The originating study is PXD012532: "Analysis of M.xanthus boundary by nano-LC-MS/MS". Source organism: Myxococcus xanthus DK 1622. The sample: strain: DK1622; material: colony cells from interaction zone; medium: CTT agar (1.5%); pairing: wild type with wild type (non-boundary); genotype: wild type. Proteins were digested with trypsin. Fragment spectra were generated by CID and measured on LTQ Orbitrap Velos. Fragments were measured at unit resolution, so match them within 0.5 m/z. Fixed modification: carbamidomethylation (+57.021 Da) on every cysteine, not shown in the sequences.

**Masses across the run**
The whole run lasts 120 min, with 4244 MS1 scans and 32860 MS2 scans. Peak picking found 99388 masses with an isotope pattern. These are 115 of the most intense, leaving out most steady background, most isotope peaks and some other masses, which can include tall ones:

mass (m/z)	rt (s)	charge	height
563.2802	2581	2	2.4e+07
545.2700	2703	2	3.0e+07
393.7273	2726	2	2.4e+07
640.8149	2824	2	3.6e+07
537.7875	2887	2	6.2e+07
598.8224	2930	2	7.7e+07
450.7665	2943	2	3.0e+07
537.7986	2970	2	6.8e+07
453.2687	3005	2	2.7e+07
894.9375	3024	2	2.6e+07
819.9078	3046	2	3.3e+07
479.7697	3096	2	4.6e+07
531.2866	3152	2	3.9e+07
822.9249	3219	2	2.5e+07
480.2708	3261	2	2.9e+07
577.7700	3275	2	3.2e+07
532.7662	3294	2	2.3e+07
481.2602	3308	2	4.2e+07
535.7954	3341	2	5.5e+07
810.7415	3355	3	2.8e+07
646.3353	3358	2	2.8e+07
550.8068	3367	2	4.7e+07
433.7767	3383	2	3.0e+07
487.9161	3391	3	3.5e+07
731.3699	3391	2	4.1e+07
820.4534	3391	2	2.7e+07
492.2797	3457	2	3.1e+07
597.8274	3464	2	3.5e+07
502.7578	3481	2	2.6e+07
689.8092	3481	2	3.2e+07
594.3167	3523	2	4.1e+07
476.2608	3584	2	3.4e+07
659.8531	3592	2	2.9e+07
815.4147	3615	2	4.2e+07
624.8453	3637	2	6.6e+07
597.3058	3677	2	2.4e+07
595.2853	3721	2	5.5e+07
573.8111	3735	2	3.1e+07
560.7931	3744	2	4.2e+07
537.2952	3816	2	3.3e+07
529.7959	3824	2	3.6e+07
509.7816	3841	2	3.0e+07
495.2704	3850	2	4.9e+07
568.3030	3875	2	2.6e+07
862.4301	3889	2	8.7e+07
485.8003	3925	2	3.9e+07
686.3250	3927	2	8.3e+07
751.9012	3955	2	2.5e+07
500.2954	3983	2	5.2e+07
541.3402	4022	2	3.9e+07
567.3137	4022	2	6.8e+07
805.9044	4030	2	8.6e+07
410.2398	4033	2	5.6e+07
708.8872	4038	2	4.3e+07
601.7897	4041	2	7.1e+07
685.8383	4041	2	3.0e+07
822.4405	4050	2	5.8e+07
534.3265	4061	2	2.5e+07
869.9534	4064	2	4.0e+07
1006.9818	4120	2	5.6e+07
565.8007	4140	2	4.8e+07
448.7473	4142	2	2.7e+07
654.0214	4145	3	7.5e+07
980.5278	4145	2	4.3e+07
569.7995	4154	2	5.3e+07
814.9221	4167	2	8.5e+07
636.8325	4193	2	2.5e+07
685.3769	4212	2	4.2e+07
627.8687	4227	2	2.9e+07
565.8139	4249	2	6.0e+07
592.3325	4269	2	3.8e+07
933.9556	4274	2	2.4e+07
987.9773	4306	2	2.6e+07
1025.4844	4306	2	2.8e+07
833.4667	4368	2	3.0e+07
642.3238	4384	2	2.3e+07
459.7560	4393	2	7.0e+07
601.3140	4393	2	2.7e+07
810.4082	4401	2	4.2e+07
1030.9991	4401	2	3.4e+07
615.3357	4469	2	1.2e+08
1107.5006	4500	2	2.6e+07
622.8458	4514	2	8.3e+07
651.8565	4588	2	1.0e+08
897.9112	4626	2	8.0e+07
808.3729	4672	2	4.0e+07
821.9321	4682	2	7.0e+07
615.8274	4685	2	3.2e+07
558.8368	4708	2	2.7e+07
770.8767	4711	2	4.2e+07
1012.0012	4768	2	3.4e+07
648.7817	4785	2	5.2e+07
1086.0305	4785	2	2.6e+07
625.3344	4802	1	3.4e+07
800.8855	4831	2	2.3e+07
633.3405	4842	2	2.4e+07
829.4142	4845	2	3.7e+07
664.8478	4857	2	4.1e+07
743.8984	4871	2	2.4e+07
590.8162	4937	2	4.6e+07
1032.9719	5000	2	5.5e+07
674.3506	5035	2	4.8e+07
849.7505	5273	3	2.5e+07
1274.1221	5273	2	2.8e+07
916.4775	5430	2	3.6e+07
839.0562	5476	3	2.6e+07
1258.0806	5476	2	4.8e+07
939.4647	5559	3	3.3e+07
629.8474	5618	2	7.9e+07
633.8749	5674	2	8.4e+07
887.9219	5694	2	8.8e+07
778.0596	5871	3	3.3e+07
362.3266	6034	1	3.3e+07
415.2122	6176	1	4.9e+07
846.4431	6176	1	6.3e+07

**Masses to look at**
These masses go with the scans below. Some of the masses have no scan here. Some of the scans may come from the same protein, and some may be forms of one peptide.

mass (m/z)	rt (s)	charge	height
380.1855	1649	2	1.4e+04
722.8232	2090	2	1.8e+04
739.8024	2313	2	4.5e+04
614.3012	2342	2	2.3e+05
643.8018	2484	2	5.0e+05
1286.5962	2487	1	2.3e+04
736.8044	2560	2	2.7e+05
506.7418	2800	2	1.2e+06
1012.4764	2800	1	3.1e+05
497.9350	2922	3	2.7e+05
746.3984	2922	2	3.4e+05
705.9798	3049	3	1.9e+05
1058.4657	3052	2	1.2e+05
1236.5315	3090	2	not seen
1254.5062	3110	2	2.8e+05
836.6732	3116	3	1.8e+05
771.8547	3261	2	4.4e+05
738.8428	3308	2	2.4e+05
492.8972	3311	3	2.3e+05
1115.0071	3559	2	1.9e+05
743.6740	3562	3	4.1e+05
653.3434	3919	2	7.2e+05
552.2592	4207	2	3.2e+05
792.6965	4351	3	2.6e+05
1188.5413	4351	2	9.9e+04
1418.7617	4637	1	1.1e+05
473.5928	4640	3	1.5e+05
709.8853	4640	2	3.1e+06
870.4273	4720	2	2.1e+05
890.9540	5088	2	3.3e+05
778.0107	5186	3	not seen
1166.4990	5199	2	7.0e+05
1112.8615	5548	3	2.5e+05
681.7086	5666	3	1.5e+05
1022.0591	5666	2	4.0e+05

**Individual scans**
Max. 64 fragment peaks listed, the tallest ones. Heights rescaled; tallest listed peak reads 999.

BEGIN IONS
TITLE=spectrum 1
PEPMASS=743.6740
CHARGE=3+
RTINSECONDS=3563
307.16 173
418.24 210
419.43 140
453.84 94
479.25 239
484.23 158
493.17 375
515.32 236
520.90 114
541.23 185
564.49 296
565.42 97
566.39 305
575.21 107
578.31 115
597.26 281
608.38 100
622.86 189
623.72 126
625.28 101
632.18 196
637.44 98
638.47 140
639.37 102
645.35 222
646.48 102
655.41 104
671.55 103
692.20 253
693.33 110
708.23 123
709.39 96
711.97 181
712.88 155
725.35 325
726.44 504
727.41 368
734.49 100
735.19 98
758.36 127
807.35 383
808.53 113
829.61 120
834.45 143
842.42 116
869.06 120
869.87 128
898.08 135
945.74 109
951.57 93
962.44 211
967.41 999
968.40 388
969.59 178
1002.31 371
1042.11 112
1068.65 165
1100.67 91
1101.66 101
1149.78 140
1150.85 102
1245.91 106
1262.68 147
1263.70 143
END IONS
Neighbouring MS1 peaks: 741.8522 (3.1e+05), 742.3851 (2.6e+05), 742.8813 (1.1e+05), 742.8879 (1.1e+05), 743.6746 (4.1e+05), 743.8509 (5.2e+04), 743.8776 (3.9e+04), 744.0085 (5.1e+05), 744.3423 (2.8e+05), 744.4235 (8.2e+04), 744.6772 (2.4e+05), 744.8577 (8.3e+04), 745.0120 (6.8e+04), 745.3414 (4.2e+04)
Matched peaks: 307.16 -> y2 +CK, 493.17 -> y4 +GE, 692.20 -> y6 +QA, 807.35 -> y7 +D, 967.41 -> y8 +C, 484.23 -> y8++, 945.74 -> y16++, 1002.31 -> y17++ +L, 1262.68 -> b11, 632.18 -> b11++, 711.97 -> b12++ +C, 869.06 -> b15++ +DQA, 1042.11 -> b18++ +GEC, 418.24 -> y3-H2O, 566.39 -> b10-H2O++, 622.86 -> b11-H2O++, 575.21 -> b10++ or y10-H2O++, 693.33 -> y6 isotope, 808.53 -> y7 isotope, 968.40 -> y8 isotope, 1263.70 -> b11 isotope
Leading candidate: LLLNHPVDCSICDQAGECK (firm, 99%)
Protein: 2Fe-2S iron-sulfur cluster binding domain-containing protein (HNV28_23970, A0A7Y4ILJ2)

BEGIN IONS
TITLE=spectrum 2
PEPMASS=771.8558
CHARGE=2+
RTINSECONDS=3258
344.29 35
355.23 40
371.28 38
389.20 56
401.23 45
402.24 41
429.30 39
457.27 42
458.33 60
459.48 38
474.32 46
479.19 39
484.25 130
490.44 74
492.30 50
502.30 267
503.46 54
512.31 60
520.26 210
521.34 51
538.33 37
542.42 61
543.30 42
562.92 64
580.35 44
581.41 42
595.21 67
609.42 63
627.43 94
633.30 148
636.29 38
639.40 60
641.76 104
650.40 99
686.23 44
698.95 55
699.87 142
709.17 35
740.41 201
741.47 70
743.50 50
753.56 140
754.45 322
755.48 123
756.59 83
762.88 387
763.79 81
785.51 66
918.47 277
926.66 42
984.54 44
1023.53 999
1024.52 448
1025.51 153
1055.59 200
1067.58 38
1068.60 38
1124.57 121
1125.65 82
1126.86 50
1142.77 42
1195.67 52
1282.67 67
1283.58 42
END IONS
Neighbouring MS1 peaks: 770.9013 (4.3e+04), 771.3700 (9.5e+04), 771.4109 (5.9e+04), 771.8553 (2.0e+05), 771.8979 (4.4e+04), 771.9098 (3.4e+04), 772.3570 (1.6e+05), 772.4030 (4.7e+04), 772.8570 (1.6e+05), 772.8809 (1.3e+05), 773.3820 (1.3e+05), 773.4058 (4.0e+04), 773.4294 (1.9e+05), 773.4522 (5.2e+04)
Matched peaks: 479.19 -> y4, 580.35 -> y5 +T, 740.41 -> y6 +C, 1023.53 -> y9 +PSV, 512.31 -> y9++, 1124.57 -> y10 +T, 562.92 -> y10++, 1195.67 -> y11 +A, 1282.67 -> y12 +S, 641.76 -> y12++, 520.26 -> b5, 401.23 -> b4-H2O, 502.30 -> b5-H2O, 785.51 -> b8-H2O, 492.30 -> a5, 762.88 -> p-H2O++, 503.46 -> b5-H2O isotope, 521.34 -> b5 isotope, 741.47 -> y6 isotope, 1024.52 -> y9 isotope, 1125.65 -> y10 isotope, 1283.58 -> y12 isotope
Leading candidate: FLSATPSVCTGCSR (firm, 99%)
Protein: 2Fe-2S iron-sulfur cluster binding domain-containing protein (HNV28_23970, A0A7Y4ILJ2)

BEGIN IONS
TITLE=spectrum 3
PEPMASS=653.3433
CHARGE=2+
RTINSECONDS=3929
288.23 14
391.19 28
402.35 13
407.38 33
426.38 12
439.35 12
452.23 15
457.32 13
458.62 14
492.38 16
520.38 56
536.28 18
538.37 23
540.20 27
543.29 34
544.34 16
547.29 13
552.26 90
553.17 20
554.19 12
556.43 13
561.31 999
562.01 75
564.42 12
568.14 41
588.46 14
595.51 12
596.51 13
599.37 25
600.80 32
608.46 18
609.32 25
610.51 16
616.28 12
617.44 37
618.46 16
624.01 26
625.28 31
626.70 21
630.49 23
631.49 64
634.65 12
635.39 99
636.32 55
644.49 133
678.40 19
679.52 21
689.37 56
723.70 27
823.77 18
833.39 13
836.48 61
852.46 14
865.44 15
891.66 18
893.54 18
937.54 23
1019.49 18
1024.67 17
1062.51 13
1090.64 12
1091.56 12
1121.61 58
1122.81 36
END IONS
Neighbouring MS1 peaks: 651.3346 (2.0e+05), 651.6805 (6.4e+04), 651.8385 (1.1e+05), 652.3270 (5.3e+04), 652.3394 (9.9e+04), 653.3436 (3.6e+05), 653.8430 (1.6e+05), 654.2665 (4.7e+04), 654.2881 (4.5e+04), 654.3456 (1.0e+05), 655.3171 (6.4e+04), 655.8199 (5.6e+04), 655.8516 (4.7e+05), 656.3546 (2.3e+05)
Matched peaks: 689.37 -> y6, 836.48 -> y7 +F, 937.54 -> y8 +T, 1121.61 -> y10 +PS, 561.31 -> y10++, 617.44 -> b6, 552.26 -> y10-H2O++, 599.37 -> b6-H2O, 644.49 -> p-H2O++, 618.46 -> b6 isotope, 1122.81 -> y10 isotope
Leading candidate: ALPSTFTDANLR (firm, 99%)
Protein: Lipoprotein (MXAN_0962, Q1DDQ0)

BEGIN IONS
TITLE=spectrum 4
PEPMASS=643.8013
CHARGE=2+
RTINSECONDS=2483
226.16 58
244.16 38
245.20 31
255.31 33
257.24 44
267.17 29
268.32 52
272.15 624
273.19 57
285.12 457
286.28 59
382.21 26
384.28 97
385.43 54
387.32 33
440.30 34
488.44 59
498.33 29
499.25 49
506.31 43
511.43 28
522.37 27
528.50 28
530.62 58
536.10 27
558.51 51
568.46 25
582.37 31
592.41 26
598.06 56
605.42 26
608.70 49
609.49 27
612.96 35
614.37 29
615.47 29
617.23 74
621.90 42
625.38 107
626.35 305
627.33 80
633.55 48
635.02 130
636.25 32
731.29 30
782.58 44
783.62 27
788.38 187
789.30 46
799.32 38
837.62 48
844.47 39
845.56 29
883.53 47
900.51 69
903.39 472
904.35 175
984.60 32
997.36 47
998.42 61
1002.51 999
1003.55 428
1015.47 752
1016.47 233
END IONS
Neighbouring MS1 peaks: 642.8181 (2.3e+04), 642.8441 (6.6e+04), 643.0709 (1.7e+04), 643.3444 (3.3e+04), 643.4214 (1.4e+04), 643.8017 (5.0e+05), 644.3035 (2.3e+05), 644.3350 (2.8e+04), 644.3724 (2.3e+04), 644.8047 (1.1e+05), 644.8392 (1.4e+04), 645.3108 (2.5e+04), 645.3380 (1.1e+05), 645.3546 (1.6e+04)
Matched peaks: 272.15 -> y2 +PR, 387.32 -> y3 +D, 617.23 -> y5 +ET, 731.29 -> y6 +N, 788.38 -> y7 +G, 903.39 -> y8 +D, 1002.51 -> y9 +V, 285.12 -> b3 +NGI, 384.28 -> b4 +V, 499.25 -> b5 +D, 799.32 -> b8 +GNE, 900.51 -> b9 +T, 1015.47 -> b10 +D, 267.17 -> b3-H2O, 997.36 -> b10-H2O, 998.42 -> b10-NH3, 257.24 -> a3, 635.02 -> p-H2O++, 789.30 -> y7 isotope, 904.35 -> y8 isotope, 1003.55 -> y9 isotope, 1016.47 -> b10 isotope
Leading candidate: NGIVDGNETDPR (firm, 99%)
Protein: Lipoprotein (MXAN_0962, Q1DDQ0)

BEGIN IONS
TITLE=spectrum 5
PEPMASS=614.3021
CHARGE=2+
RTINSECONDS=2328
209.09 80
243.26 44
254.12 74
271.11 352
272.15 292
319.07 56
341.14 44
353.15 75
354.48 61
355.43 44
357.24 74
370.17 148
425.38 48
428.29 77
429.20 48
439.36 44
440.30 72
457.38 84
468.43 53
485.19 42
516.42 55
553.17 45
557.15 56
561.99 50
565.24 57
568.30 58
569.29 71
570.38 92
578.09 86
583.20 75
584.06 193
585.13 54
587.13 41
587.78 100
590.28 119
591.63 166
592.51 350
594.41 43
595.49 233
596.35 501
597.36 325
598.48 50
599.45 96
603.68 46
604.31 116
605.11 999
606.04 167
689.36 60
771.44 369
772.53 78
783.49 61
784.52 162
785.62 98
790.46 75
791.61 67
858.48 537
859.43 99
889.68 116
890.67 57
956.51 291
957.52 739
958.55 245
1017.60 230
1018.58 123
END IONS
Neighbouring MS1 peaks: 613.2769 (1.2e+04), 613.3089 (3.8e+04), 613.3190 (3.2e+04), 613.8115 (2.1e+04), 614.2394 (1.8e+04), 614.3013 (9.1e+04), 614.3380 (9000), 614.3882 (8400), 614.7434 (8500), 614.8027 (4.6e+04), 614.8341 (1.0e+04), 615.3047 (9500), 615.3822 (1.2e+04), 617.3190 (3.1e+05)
Matched peaks: 771.44 -> y7, 858.48 -> y8 +S, 957.52 -> y9 +V, 271.11 -> b3 +NGV, 457.38 -> b5 +VS, 956.51 -> b10, 254.12 -> b3-NH3, 353.15 -> b4-NH3, 439.36 -> b5-H2O, 440.30 -> b5-NH3, 594.41 -> b7-NH3, 243.26 -> a3, 370.17 -> b4 or y3-NH3, 605.11 -> p-H2O++, 772.53 -> y7 isotope, 859.43 -> y8 isotope, 958.55 -> y9 isotope
Leading candidate: NGVVSPGETDPR (good, 90%)
Protein: Lipoprotein (MXAN_0962, Q1DDQ0)

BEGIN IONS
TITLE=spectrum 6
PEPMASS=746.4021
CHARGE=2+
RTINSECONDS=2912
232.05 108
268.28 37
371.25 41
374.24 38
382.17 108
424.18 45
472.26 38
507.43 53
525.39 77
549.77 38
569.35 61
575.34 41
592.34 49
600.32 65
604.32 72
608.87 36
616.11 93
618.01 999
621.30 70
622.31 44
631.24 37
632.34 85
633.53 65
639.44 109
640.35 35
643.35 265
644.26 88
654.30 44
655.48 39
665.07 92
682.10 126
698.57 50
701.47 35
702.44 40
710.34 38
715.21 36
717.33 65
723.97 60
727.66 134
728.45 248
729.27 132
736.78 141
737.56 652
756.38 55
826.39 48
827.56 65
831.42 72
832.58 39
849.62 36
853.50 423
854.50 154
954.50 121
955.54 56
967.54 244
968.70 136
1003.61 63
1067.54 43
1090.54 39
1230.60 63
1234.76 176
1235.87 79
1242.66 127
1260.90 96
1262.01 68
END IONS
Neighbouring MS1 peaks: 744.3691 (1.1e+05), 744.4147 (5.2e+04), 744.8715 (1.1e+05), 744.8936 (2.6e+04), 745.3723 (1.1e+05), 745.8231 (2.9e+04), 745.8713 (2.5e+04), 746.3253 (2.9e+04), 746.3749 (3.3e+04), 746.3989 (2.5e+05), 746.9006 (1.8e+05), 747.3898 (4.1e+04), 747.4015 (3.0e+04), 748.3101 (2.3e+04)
Matched peaks: 232.05 -> y2 +GR, 643.35 -> y7, 756.38 -> y8 +L, 853.50 -> y9 +P, 967.54 -> y10 +N, 569.35 -> y12++ +GI, 1234.76 -> y13 +P, 618.01 -> y13++, 682.10 -> y14++ +K, 525.39 -> b5, 639.44 -> b6 +N, 849.62 -> b8 +PL, 1260.90 -> b13, 507.43 -> b5-H2O, 1242.66 -> b13-H2O, 737.56 -> p-H2O++, 640.35 -> b6 isotope, 644.26 -> y7 isotope, 854.50 -> y9 isotope, 968.70 -> y10 isotope, 1235.87 -> y13 isotope, 1262.01 -> b13 isotope
Leading candidate: EKPGINPLPAGADGR (firm, 99%)
Protein: 2Fe-2S iron-sulfur cluster binding domain-containing protein (HNV28_23970, A0A7Y4ILJ2)

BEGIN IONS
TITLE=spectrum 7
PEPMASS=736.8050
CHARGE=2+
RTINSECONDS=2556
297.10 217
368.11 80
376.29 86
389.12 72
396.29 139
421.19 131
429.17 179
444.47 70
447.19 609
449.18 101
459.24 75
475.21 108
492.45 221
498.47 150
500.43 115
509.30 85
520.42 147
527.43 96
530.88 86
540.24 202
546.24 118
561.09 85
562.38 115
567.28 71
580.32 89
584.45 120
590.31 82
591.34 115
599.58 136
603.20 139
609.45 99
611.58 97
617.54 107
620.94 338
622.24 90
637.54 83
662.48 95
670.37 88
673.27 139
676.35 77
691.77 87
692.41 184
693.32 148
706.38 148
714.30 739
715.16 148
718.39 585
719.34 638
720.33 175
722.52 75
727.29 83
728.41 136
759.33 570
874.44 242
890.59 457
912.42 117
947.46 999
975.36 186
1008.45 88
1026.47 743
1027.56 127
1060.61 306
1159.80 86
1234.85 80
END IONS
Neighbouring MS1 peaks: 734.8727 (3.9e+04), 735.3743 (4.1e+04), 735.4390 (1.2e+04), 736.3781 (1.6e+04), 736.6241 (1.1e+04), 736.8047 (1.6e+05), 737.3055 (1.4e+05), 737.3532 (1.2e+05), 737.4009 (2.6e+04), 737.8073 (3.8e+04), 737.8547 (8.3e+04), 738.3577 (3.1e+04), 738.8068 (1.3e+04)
Matched peaks: 447.19 -> y4, 561.09 -> y5 +N, 759.33 -> y7 +PT, 874.44 -> y8 +D, 975.36 -> y9 +T, 714.30 -> b7, 912.42 -> b9 +PT, 1026.47 -> b10 +N, 429.17 -> y4-H2O, 1008.45 -> b10-H2O, 715.16 -> b7 isotope, 1027.56 -> b10 isotope
Leading candidate: VDPGETDPTNPDTD (good, 90%)
Protein: Lipoprotein (MXAN_0962, Q1DDQ0)

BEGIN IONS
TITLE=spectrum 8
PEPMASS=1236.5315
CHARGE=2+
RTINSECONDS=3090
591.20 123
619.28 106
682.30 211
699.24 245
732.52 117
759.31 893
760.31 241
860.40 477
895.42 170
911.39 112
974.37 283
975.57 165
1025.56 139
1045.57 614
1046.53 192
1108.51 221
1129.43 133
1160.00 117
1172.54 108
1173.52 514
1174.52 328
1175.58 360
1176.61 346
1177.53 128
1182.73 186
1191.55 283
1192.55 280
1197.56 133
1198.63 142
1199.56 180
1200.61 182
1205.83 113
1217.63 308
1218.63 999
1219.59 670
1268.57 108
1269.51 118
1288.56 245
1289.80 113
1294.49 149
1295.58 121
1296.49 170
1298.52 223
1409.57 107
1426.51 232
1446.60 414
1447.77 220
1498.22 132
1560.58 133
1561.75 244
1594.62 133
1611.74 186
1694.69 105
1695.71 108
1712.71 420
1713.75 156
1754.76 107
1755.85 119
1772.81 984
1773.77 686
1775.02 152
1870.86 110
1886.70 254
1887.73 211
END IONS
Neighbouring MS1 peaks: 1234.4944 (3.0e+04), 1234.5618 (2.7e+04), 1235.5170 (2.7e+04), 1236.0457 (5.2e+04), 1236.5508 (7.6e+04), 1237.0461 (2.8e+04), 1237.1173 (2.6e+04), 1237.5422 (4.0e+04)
Matched peaks: 591.20 -> y5, 759.31 -> y7 +PA, 860.40 -> y8 +T, 974.37 -> y9 +N, 1045.57 -> y10 +A, 1173.52 -> y12 +GA, 1288.56 -> y13 +D, 1446.60 -> y15 +SA, 1561.75 -> y16 +D, 1772.81 -> y18 +PN, 1886.70 -> y19 +N, 699.24 -> b7, 1025.56 -> b10 +PND, 1298.52 -> b13 +SAD, 1426.51 -> b15 +GA, 1611.74 -> b17 +AN, 1712.71 -> b18 +T, 1754.76 -> y18-H2O, 682.30 -> b7-NH3, 1409.57 -> b15-NH3, 1594.62 -> b17-NH3, 1694.69 -> b18-H2O, 760.31 -> y7 isotope, 975.57 -> y9 isotope, 1046.53 -> y10 isotope, 1174.52 -> y12 isotope, 1447.77 -> y15 isotope, 1713.75 -> b18 isotope, 1755.85 -> y18-H2O isotope, 1773.77 -> y18 isotope, 1887.73 -> y19 isotope
Leading candidate: VDAGELNPNDSADGAANTPAGQACR as its M+1 isotope (good, 90%)
Protein: Lipoprotein (MXAN_0962, Q1DDQ0)

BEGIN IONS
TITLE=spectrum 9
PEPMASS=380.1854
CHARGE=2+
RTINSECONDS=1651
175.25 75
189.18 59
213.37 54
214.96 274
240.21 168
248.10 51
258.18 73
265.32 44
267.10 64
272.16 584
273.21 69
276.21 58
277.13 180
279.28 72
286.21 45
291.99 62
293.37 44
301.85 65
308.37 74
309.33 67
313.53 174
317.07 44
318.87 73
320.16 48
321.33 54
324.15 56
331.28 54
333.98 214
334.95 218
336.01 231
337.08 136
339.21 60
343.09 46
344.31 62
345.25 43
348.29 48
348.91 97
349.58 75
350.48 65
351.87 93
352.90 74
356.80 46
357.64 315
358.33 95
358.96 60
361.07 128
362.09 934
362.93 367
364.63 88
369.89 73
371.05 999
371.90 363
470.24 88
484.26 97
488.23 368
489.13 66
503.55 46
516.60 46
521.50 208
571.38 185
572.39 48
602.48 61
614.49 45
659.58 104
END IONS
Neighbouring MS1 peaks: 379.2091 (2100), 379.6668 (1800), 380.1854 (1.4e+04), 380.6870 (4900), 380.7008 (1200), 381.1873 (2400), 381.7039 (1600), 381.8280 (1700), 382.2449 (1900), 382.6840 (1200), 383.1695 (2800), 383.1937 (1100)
Matched peaks: none
Leading candidate: unidentified

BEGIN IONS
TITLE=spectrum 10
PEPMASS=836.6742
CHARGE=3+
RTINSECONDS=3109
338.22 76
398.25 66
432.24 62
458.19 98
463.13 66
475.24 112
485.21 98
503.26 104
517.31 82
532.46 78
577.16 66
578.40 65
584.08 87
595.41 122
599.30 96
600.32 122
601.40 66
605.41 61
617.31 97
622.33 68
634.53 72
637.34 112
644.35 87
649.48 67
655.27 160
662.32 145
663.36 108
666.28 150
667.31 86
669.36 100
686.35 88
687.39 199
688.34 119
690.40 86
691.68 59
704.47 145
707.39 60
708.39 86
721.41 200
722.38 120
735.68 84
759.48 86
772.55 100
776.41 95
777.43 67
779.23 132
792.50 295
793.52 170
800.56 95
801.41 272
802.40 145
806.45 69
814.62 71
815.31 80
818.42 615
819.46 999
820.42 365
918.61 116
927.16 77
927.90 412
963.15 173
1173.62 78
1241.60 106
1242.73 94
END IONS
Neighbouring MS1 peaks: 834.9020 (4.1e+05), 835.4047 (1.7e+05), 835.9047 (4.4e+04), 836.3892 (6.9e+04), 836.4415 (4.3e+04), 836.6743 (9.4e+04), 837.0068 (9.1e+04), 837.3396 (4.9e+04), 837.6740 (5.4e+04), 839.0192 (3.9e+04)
Matched peaks: 503.26 -> y4, 634.53 -> y11++, 691.68 -> y12++ +D, 963.15 -> y18++, 655.27 -> b7, 1241.60 -> b13, 485.21 -> y4-H2O, 637.34 -> b7-H2O, 1242.73 -> b13 isotope
Leading candidate: TGTNPLAPDSDGDTCSDGDEDVNR (good, 90%)
Protein: Lipoprotein (MXAN_0962, Q1DDQ0)

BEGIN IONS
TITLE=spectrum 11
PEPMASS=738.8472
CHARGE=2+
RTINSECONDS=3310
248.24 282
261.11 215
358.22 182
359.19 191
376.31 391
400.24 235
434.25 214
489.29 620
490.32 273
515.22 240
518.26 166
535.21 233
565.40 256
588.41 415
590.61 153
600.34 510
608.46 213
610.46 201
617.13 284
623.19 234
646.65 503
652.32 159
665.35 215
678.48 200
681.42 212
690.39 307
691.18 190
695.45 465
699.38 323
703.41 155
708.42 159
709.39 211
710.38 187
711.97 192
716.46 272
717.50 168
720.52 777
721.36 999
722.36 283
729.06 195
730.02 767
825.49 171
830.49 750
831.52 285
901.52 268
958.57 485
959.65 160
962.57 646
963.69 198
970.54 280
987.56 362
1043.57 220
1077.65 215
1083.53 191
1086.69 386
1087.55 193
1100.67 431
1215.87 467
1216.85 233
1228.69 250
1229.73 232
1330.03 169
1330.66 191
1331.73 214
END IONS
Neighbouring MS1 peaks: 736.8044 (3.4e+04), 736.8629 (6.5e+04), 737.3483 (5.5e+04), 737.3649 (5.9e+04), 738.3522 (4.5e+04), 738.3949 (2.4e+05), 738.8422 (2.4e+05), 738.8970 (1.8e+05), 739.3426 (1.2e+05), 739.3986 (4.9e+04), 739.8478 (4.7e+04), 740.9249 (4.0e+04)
Matched peaks: 434.25 -> y4, 565.40 -> y5 +M, 678.48 -> y6 +L, 825.49 -> y7 +F, 962.57 -> y8 +H, 1077.65 -> y9 +D, 646.65 -> y12++ +GSA, 690.39 -> y13++ +S, 400.24 -> b5, 515.22 -> b6 +D, 652.32 -> b7 +H, 1043.57 -> b10 +FLM, 608.46 -> b12++ +TA, 1330.66 -> b13 +D, 730.02 -> p-H2O++, 963.69 -> y8 isotope
Leading candidate: PSGSADHFLMTADK (firm, 99%)
Protein: a variant or close relative of 2Fe-2S iron-sulfur cluster binding domain-containing protein (HNV28_23970, A0A7Y4ILJ2)

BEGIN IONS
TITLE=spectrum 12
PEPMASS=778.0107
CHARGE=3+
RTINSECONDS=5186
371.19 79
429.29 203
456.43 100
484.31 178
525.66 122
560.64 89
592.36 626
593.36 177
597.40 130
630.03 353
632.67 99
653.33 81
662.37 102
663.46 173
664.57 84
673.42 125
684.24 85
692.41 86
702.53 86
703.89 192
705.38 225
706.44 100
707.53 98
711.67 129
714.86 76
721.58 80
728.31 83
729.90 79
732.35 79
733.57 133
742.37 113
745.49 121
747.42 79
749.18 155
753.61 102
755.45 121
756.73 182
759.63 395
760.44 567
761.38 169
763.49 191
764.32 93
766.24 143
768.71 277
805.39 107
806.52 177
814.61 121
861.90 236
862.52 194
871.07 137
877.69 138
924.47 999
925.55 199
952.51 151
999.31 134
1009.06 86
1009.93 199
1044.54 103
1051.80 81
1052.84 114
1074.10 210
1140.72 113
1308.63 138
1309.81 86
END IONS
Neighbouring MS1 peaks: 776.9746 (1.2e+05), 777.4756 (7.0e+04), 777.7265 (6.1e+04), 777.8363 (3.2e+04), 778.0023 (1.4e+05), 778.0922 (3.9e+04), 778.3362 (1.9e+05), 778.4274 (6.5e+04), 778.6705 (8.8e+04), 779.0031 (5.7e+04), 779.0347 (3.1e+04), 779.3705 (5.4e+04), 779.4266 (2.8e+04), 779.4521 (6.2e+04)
Matched peaks: 429.29 -> y5, 592.36 -> y6 +Y, 705.38 -> y7 +I, 806.52 -> y8 +T, 877.69 -> y9 +A, 1308.63 -> b12, 728.31 -> b13++ +F, 814.61 -> b15++ +AT, 952.51 -> b17++ +IY, 706.44 -> y7 isotope, 1309.81 -> b12 isotope
Leading candidate: DSDCDGLTDAEEFATIYPGGAK (tentative, 45%); alternatively DSDCDGLTDAEEFATLYPGGAK (tentative, 45%)
Protein: Lipoprotein (MXAN_0962, Q1DDQ0)

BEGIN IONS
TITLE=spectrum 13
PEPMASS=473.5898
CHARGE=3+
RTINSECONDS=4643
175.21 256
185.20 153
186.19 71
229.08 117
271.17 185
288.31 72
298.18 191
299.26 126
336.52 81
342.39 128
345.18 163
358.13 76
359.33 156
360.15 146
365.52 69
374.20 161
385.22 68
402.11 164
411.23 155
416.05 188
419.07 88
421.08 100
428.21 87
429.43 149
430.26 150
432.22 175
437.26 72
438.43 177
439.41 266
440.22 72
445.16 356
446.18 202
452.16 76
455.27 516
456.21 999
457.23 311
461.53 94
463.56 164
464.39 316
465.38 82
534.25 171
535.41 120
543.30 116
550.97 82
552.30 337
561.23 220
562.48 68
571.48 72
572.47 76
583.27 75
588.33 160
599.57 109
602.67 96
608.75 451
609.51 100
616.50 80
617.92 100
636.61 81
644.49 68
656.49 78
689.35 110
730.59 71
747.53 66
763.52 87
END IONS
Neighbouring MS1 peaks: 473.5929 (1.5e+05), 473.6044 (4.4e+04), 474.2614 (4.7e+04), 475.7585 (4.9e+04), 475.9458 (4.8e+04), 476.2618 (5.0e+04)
Against scan 3, this peptide measures about 113.08 Da heavier. Shared peaks include that scan's y6 and y10++. Shifted by that mass: that scan's b6 to 730.59 (b7 here).
Matched peaks: 175.21 -> y1 +R, 288.31 -> y2 +L, 402.11 -> y3 +N, 588.33 -> y5 +DA, 689.35 -> y6 +T, 345.18 -> y6++, 419.07 -> y7++ +F, 561.23 -> y10++ +PST, 617.92 -> y11++ +L, 185.20 -> b2 +LA, 298.18 -> b3 +L, 583.27 -> b6 +PST, 730.59 -> b7 +F, 271.17 -> y2-NH3, 385.22 -> y3-NH3, 455.27 -> y4-H2O, 644.49 -> y12-H2O++, 464.39 -> b5-H2O, 465.38 -> b5-H2O isotope
Leading candidate: LALPSTFTDANLR (firm, 99%)
Protein: Lipoprotein (MXAN_0962, Q1DDQ0)

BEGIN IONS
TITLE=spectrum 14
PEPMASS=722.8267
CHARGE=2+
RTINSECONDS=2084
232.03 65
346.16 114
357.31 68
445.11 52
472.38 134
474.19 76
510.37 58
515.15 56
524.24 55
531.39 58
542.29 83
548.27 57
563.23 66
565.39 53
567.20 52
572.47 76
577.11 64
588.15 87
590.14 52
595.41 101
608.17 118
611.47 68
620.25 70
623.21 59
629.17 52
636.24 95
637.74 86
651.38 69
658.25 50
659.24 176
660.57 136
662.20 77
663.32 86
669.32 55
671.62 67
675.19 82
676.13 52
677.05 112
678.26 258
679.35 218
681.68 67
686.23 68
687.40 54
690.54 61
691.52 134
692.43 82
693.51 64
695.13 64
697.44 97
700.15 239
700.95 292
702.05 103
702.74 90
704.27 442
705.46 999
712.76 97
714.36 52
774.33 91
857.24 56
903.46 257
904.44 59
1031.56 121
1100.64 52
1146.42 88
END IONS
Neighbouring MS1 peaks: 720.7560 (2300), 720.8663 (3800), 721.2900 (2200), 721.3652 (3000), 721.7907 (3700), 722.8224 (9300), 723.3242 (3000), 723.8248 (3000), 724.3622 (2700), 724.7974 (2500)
Matched peaks: 232.03 -> y2 +GR, 346.16 -> y3 +N, 474.19 -> y4 +Q, 588.15 -> y5 +N, 659.24 -> y6 +A, 774.33 -> y7 +D, 903.46 -> y8 +E, 1031.56 -> y10 +GA, 1146.42 -> y11 +D, 637.74 -> y12++ +Q, 542.29 -> b6, 857.24 -> b9 +EDA, 524.24 -> b6-H2O, 904.44 -> y8 isotope
Leading candidate: GIQDGAEDANQNGR (firm, 99%)
Protein: Lipoprotein (MXAN_0962, Q1DDQ0)

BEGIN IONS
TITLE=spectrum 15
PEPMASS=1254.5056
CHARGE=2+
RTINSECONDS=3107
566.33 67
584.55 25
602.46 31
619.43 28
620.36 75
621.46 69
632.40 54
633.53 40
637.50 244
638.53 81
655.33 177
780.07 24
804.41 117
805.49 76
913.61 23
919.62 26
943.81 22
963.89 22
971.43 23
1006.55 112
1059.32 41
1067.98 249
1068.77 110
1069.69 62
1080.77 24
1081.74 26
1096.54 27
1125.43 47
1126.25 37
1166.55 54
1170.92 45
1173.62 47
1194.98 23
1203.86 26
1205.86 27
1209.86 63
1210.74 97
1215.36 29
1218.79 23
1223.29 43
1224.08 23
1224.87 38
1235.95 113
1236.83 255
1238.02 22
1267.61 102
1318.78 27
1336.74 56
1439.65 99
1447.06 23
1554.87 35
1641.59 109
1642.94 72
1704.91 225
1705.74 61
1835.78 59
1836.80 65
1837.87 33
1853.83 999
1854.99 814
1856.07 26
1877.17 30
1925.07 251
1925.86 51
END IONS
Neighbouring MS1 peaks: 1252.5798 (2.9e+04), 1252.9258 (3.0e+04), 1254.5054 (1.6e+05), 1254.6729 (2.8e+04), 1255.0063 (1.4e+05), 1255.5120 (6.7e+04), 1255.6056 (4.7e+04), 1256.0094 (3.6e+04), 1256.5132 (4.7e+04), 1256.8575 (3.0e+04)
Matched peaks: 632.40 -> y5, 804.41 -> y7 +GD, 919.62 -> y8 +D, 1006.55 -> y9 +S, 1166.55 -> y10 +C, 1267.61 -> y11 +T, 1439.65 -> y13 +GD, 1554.87 -> y14 +D, 1641.59 -> y15 +S, 1853.83 -> y17 +PD, 1925.07 -> y18 +A, 1067.98 -> y20++ +PL, 584.55 -> b6, 655.33 -> b7 +A, 1704.91 -> b17, 1835.78 -> y17-H2O, 566.33 -> b6-H2O, 637.50 -> b7-H2O, 805.49 -> y7 isotope, 1705.74 -> b17 isotope, 1854.99 -> y17 isotope
Leading candidate: TGTNPLAPDSDGDTCSDGDEDVNR (firm, 99%)
Protein: Lipoprotein (MXAN_0962, Q1DDQ0)

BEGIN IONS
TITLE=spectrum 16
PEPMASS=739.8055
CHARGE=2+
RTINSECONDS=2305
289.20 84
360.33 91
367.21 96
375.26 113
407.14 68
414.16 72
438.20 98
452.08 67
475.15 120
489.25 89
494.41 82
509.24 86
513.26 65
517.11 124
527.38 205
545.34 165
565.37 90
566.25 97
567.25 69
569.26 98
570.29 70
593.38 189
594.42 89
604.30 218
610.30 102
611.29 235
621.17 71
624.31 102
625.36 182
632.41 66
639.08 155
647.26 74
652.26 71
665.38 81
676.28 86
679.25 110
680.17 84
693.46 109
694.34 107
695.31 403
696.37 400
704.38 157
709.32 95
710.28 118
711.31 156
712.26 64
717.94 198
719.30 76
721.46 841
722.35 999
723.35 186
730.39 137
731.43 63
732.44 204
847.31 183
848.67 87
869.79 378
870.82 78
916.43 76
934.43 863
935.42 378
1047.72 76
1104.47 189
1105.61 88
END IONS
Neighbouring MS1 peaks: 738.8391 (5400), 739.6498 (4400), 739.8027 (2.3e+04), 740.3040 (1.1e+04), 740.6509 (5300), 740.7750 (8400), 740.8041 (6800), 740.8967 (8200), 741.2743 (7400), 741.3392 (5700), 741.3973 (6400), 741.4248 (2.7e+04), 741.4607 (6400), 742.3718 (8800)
Matched peaks: 289.20 -> y2 +NR, 360.33 -> y3 +A, 475.15 -> y4 +D, 604.30 -> y5 +E, 732.44 -> y7 +GA, 847.31 -> y8 +D, 934.43 -> y9 +S, 1047.72 -> y10 +L, 1104.47 -> y11 +G, 610.30 -> y12++ +D, 639.08 -> y13++ +G, 375.26 -> b4, 545.34 -> b6 +GL, 632.41 -> b7 +S, 916.43 -> y9-H2O, 414.16 -> b5-H2O, 527.38 -> b6-H2O, 517.11 -> a6, 719.30 -> a8, 935.42 -> y9 isotope, 1105.61 -> y11 isotope
Leading candidate: SDGDGLSDGAEDANR (firm, 99%)
Protein: Lipoprotein (MXAN_0962, Q1DDQ0)

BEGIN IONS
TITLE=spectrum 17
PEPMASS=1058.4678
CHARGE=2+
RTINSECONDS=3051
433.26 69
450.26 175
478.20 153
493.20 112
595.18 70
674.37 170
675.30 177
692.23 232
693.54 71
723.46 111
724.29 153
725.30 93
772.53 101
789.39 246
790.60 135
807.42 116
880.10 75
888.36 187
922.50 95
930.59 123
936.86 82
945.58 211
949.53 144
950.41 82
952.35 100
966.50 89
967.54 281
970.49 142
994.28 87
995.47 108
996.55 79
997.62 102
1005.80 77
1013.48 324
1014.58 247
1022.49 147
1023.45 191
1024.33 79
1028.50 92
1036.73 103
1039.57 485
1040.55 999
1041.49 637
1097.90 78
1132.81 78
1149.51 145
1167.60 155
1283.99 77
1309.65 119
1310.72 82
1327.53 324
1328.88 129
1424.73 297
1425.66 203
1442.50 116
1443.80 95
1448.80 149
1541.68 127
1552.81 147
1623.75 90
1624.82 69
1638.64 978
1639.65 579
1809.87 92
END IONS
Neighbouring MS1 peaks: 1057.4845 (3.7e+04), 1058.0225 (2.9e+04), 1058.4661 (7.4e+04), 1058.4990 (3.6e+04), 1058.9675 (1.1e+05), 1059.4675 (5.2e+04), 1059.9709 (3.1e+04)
Relative to scan 1, this peptide measures about 113.08 Da lighter. The peaks in common include that scan's y4, y6, y7, y8 and y16++. Shifted by that mass: scan 1's b11 to 1149.51 (b10 here).
Matched peaks: 493.20 -> y4, 692.23 -> y6 +QA, 807.42 -> y7 +D, 967.54 -> y8 +C, 1167.60 -> y10 +SI, 1327.53 -> y11 +C, 1442.50 -> y12 +D, 1541.68 -> y13 +V, 1638.64 -> y14 +P, 888.36 -> y15++ +H, 945.58 -> y16++ +N, 478.20 -> b4, 674.37 -> b6 +PV, 789.39 -> b7 +D, 949.53 -> b8 +C, 1036.73 -> b9 +S, 1149.51 -> b10 +I, 1309.65 -> b11 +C, 1424.73 -> b12 +D, 1552.81 -> b13 +Q, 1623.75 -> b14 +A, 1809.87 -> b16 +GE, 675.30 -> y6-NH3, 772.53 -> b7-NH3, 450.26 -> a4, 950.41 -> b8 isotope, 1310.72 -> b11 isotope, 1425.66 -> b12 isotope, 1624.82 -> b14 isotope, 1639.65 -> y14 isotope
Leading candidate: LLNHPVDCSICDQAGECK (firm, 99%)
Protein: 2Fe-2S iron-sulfur cluster binding domain-containing protein (HNV28_23970, A0A7Y4ILJ2)

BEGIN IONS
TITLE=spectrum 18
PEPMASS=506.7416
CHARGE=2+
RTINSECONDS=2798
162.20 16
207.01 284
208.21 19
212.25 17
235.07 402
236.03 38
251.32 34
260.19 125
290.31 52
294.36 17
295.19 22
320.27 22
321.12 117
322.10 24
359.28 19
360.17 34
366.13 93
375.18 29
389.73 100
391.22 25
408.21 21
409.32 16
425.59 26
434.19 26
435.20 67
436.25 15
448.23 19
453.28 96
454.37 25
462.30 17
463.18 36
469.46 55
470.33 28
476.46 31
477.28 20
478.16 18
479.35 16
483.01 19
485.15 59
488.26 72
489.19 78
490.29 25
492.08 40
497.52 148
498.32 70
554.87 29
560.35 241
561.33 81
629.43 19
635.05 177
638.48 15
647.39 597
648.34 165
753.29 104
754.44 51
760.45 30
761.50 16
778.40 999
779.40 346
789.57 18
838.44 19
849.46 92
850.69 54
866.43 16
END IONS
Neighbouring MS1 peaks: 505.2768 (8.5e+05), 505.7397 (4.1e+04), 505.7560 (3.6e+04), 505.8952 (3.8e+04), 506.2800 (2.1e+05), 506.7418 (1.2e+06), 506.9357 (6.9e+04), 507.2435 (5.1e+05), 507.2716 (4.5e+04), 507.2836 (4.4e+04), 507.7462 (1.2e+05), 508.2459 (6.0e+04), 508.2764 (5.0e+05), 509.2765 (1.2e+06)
Matched peaks: 260.19 -> y2 +LK, 375.18 -> y3 +D, 560.35 -> y6 +GGA, 647.39 -> y7 +S, 778.40 -> y8 +M, 389.73 -> y8++, 849.46 -> y9 +A, 235.07 -> b2 +YA, 366.13 -> b3 +M, 453.28 -> b4 +S, 753.29 -> b8, 866.43 -> b9 +L, 760.45 -> y8-H2O, 435.20 -> b4-H2O, 207.01 -> a2, 497.52 -> p-H2O++, 436.25 -> b4-H2O isotope, 454.37 -> b4 isotope, 561.33 -> y6 isotope, 648.34 -> y7 isotope, 754.44 -> b8 isotope, 761.50 -> y8-H2O isotope, 779.40 -> y8 isotope
Leading candidate: YAMSGGADLK (firm, 99%)
Protein: Lipoprotein (MXAN_0962, Q1DDQ0)

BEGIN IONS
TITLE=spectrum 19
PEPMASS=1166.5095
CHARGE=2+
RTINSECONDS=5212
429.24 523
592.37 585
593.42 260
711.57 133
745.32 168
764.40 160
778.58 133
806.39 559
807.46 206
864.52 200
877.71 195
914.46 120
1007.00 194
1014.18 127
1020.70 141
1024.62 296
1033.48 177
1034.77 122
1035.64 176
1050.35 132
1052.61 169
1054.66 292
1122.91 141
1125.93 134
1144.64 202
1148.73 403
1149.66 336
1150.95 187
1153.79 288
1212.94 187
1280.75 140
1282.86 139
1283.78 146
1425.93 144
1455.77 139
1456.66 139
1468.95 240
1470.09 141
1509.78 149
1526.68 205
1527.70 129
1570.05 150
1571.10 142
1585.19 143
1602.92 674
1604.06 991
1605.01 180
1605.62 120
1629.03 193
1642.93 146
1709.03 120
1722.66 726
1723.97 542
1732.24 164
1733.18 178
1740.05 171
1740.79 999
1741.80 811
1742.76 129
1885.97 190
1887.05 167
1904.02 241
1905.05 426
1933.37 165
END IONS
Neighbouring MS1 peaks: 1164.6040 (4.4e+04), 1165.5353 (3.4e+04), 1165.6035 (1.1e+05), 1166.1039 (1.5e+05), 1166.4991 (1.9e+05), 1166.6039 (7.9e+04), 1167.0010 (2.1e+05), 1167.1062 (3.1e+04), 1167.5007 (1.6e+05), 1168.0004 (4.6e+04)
Matched peaks: 429.24 -> y5, 592.37 -> y6 +Y, 806.39 -> y8 +TI, 877.71 -> y9 +A, 1024.62 -> y10 +F, 1153.79 -> y11 +E, 1282.86 -> y12 +E, 1468.95 -> y14 +DA, 1570.05 -> y15 +T, 1740.05 -> y17 +GL, 864.52 -> b8, 1050.35 -> b10 +DA, 1455.77 -> b13 +EEF, 1526.68 -> b14 +A, 1740.79 -> b16 +TI, 1904.02 -> b17 +Y, 745.32 -> b7-H2O, 1885.97 -> b17-H2O, 807.46 -> y8 isotope, 1456.66 -> b13 isotope, 1470.09 -> y14 isotope, 1527.70 -> b14 isotope, 1571.10 -> y15 isotope, 1741.80 -> b16 isotope, 1887.05 -> b17-H2O isotope
Leading candidate: DSDCDGLTDAEEFATIYPGGAK (tentative, 45%); alternatively DSDCDGLTDAEEFATLYPGGAK (tentative, 45%)
Protein: Lipoprotein (MXAN_0962, Q1DDQ0)

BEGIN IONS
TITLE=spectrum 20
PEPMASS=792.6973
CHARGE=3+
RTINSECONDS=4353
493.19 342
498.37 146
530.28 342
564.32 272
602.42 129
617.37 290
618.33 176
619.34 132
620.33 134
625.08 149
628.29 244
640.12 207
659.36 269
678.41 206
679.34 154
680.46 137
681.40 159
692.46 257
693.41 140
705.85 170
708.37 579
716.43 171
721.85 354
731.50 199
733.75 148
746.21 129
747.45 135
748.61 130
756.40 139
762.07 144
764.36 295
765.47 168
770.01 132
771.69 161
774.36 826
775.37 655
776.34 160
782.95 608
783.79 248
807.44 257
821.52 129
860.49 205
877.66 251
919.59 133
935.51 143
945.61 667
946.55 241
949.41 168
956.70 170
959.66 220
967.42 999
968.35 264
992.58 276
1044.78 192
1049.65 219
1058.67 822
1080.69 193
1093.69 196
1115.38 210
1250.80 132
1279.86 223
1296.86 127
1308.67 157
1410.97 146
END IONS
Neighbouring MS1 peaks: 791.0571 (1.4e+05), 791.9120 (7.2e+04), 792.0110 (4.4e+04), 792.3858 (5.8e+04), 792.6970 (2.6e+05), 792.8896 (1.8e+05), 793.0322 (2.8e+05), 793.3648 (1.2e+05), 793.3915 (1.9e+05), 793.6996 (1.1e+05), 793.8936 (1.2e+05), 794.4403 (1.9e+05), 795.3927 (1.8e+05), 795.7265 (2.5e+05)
Compared with scan 1, the neutral mass is about 147.07 Da heavier. Recurring here: scan 1's y4, y6, y7, y8 and y16++.
Matched peaks: 493.19 -> y4, 564.32 -> y5 +A, 692.46 -> y6 +Q, 807.44 -> y7 +D, 967.42 -> y8 +C, 721.85 -> y12++, 771.69 -> y13++ +V, 945.61 -> y16++ +NHP, 1058.67 -> y18++ +LL, 1049.65 -> b9, 949.41 -> y8-H2O, 1115.38 -> y19++ or b19++, 693.41 -> y6 isotope, 968.35 -> y8 isotope
Leading candidate: FLLLNHPVDCSICDQAGECK (firm, 99%)
Protein: 2Fe-2S iron-sulfur cluster binding domain-containing protein (HNV28_23970, A0A7Y4ILJ2)

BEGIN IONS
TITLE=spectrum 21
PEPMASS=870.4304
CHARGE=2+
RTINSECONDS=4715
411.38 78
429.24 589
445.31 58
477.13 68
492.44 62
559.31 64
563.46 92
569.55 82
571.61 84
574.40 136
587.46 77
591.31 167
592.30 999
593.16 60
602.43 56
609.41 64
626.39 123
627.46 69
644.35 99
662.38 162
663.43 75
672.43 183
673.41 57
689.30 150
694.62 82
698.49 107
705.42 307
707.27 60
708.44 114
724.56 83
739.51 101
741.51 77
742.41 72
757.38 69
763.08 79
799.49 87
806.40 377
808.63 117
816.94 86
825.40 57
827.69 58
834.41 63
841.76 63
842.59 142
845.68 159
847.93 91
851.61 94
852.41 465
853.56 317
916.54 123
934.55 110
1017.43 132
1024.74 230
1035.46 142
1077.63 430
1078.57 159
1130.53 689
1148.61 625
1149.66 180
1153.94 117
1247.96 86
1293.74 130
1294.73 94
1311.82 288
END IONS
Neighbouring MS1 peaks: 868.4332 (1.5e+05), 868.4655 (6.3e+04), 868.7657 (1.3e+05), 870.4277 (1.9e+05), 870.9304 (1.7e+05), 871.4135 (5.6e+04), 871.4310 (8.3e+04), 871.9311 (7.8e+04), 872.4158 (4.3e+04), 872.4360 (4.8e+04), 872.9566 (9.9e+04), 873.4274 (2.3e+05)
Matched peaks: 429.24 -> y5, 592.30 -> y6 +Y, 705.42 -> y7 +I, 806.40 -> y8 +T, 587.46 -> b6, 934.55 -> b9 +EFA, 1035.46 -> b10 +T, 1148.61 -> b11 +I, 411.38 -> y5-H2O, 574.40 -> y6-H2O, 1017.43 -> b10-H2O, 1130.53 -> b11-H2O, 559.31 -> a6, 593.16 -> y6 isotope, 1149.66 -> b11 isotope
Leading candidate: GLTDAEEFATIYPGGAK (tentative, 45%); alternatively GLTDAEEFATLYPGGAK (tentative, 45%)
Protein: Lipoprotein (MXAN_0962, Q1DDQ0)

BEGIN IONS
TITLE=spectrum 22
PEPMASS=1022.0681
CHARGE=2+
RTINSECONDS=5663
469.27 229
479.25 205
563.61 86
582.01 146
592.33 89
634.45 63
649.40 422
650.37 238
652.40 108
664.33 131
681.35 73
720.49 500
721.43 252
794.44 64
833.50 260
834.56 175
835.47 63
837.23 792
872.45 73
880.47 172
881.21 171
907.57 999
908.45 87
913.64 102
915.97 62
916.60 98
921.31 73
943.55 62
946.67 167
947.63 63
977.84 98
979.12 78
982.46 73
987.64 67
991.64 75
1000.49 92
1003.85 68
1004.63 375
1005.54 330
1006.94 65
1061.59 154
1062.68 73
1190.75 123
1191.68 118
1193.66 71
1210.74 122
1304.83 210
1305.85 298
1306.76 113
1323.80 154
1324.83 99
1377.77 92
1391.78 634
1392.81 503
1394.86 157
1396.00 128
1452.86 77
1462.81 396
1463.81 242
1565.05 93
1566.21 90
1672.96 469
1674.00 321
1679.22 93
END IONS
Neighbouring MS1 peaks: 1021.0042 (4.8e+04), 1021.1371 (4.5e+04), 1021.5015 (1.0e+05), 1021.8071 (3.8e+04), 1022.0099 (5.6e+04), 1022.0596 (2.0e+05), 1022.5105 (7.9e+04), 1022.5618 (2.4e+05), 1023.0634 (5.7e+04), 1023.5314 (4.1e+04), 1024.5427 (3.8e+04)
Matched peaks: 479.25 -> y4, 592.33 -> y5 +L, 649.40 -> y6 +G, 720.49 -> y7 +A, 833.50 -> y8 +L, 946.67 -> y9 +L, 1061.59 -> y10 +D, 1190.75 -> y11 +E, 1304.83 -> y12 +N, 1391.78 -> y13 +S, 1462.81 -> y14 +A, 1672.96 -> y16 +PL, 837.23 -> y16++, 880.47 -> y17++ +S, 915.97 -> y18++ +A, 652.40 -> b7, 982.46 -> b10 +SNE, 1210.74 -> b12 +DL, 1323.80 -> b13 +L, 1394.86 -> b14 +A, 1565.05 -> b16 +GL, 634.45 -> b7-H2O, 1193.66 -> b12-NH3, 1305.85 -> b13-H2O, 1377.77 -> b14-NH3, 834.56 -> y8 isotope, 947.63 -> y9 isotope, 1062.68 -> y10 isotope, 1324.83 -> b13 isotope, 1392.81 -> y13 isotope, 1396.00 -> b14 isotope, 1463.81 -> y14 isotope, 1566.21 -> b16 isotope, 1674.00 -> y16 isotope
Leading candidate: VLASPLASNEDLLAGLNFAK (firm, 99%)
Protein: 2Fe-2S iron-sulfur cluster binding domain-containing protein (HNV28_23970, A0A7Y4ILJ2)

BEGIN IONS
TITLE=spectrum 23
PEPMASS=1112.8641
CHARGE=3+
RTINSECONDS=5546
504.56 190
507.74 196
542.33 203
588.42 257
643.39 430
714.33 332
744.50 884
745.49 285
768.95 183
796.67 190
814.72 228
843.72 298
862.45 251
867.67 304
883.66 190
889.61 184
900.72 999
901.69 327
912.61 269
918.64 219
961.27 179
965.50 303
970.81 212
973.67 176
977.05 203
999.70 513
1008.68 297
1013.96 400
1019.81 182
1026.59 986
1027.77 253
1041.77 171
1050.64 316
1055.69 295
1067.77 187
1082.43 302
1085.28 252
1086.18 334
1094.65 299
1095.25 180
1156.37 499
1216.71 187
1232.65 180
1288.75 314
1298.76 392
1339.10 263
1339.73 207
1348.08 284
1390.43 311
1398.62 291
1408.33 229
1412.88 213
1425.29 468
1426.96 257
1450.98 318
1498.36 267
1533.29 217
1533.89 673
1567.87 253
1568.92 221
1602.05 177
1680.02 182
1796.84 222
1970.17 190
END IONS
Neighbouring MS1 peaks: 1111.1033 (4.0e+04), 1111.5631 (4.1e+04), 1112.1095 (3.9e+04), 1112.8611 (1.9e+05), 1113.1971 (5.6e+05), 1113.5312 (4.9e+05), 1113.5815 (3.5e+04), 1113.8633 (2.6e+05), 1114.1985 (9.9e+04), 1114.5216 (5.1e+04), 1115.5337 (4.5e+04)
Relative to scan 7, this peptide measures about 1863.98 Da heavier. Recurring here: scan 7's b7, b9 and b10.
Matched peaks: 542.33 -> y5, 643.39 -> y6 +T, 744.50 -> y7 +T, 843.72 -> y8 +V, 900.72 -> y9 +G, 1013.96 -> y10 +L, 507.74 -> y10++, 999.70 -> y20++, 1156.37 -> y23++ +PDT, 714.33 -> b7, 912.61 -> b9 +PT, 1026.59 -> b10 +N, 1339.73 -> b13 +PDT, 1796.84 -> b18, 1348.08 -> b27++, 1398.62 -> b28++ +T, 1533.29 -> b31++ +AQA, 883.66 -> y9-NH3, 1008.68 -> b10-H2O, 745.49 -> y7 isotope, 901.69 -> y9 isotope, 1027.77 -> b10 isotope
Leading candidate: VDPGETDPTNPDTDGDGLLDGLELGVTTAQAPR (good, 90%)
Protein: Lipoprotein (MXAN_0962, Q1DDQ0)

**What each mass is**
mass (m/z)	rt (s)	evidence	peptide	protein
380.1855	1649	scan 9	no label	-
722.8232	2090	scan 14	GIQDGAEDANQNGR	Lipoprotein (Q1DDQ0)
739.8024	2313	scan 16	SDGDGLSDGAEDANR	Lipoprotein (Q1DDQ0)
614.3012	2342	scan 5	NGVVSPGETDPR	Lipoprotein (Q1DDQ0)
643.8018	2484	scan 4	NGIVDGNETDPR	Lipoprotein (Q1DDQ0)
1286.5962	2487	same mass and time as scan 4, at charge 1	NGIVDGNETDPR	Lipoprotein (Q1DDQ0)
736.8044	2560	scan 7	VDPGETDPTNPDTD	Lipoprotein (Q1DDQ0)
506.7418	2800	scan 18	YAMSGGADLK	Lipoprotein (Q1DDQ0)
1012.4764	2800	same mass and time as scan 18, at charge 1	YAMSGGADLK	Lipoprotein (Q1DDQ0)
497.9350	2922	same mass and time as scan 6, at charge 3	EKPGINPLPAGADGR	2Fe-2S iron-sulfur cluster binding domain-containing protein (A0A7Y4ILJ2)
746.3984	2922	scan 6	EKPGINPLPAGADGR	2Fe-2S iron-sulfur cluster binding domain-containing protein (A0A7Y4ILJ2)
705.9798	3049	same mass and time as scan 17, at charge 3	LLNHPVDCSICDQAGECK	2Fe-2S iron-sulfur cluster binding domain-containing protein (A0A7Y4ILJ2)
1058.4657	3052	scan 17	LLNHPVDCSICDQAGECK	2Fe-2S iron-sulfur cluster binding domain-containing protein (A0A7Y4ILJ2)
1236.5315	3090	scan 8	VDAGELNPNDSADGAANTPAGQACR as its M+1 isotope	Lipoprotein (Q1DDQ0)
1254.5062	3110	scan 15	TGTNPLAPDSDGDTCSDGDEDVNR	Lipoprotein (Q1DDQ0)
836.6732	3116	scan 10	TGTNPLAPDSDGDTCSDGDEDVNR	Lipoprotein (Q1DDQ0)
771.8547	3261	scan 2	FLSATPSVCTGCSR	2Fe-2S iron-sulfur cluster binding domain-containing protein (A0A7Y4ILJ2)
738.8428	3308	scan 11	PSGSADHFLMTADK	a variant or close relative of 2Fe-2S iron-sulfur cluster binding domain-containing protein (A0A7Y4ILJ2)
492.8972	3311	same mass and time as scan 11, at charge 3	PSGSADHFLMTADK	a variant or close relative of 2Fe-2S iron-sulfur cluster binding domain-containing protein (A0A7Y4ILJ2)
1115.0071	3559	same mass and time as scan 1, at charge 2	LLLNHPVDCSICDQAGECK	2Fe-2S iron-sulfur cluster binding domain-containing protein (A0A7Y4ILJ2)
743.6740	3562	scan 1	LLLNHPVDCSICDQAGECK	2Fe-2S iron-sulfur cluster binding domain-containing protein (A0A7Y4ILJ2)
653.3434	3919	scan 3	ALPSTFTDANLR	Lipoprotein (Q1DDQ0)
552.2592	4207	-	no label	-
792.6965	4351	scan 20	FLLLNHPVDCSICDQAGECK	2Fe-2S iron-sulfur cluster binding domain-containing protein (A0A7Y4ILJ2)
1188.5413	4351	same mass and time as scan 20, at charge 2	FLLLNHPVDCSICDQAGECK	2Fe-2S iron-sulfur cluster binding domain-containing protein (A0A7Y4ILJ2)
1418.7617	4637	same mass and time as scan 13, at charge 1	LALPSTFTDANLR	Lipoprotein (Q1DDQ0)
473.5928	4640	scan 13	LALPSTFTDANLR	Lipoprotein (Q1DDQ0)
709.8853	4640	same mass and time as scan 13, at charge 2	LALPSTFTDANLR	Lipoprotein (Q1DDQ0)
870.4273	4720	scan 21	GLTDAEEFATIYPGGAK (I or L uncertain)	Lipoprotein (Q1DDQ0)
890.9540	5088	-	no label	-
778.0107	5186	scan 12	DSDCDGLTDAEEFATIYPGGAK (I or L uncertain)	Lipoprotein (Q1DDQ0)
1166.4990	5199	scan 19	DSDCDGLTDAEEFATIYPGGAK (I or L uncertain)	Lipoprotein (Q1DDQ0)
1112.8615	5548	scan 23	VDPGETDPTNPDTDGDGLLDGLELGVTTAQAPR	Lipoprotein (Q1DDQ0)
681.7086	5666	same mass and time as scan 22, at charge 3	VLASPLASNEDLLAGLNFAK	2Fe-2S iron-sulfur cluster binding domain-containing protein (A0A7Y4ILJ2)
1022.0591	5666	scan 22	VLASPLASNEDLLAGLNFAK	2Fe-2S iron-sulfur cluster binding domain-containing protein (A0A7Y4ILJ2)

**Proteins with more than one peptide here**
- Scans 1, 2, 6, 11, 17, 20 and 22: 7 peptides of 2Fe-2S iron-sulfur cluster binding domain-containing protein (HNV28_23970, A0A7Y4ILJ2) or of its close relatives.
- Scans 3, 4, 5, 7, 8, 10, 12, 13, 14, 15, 16, 18, 19, 21 and 23: 13 peptides of Lipoprotein (MXAN_0962, Q1DDQ0). These scans cover residues 83-104, 182-208, 225-260, 348-380, 406-444, 463-475 and 547-556 of its 1130 residues.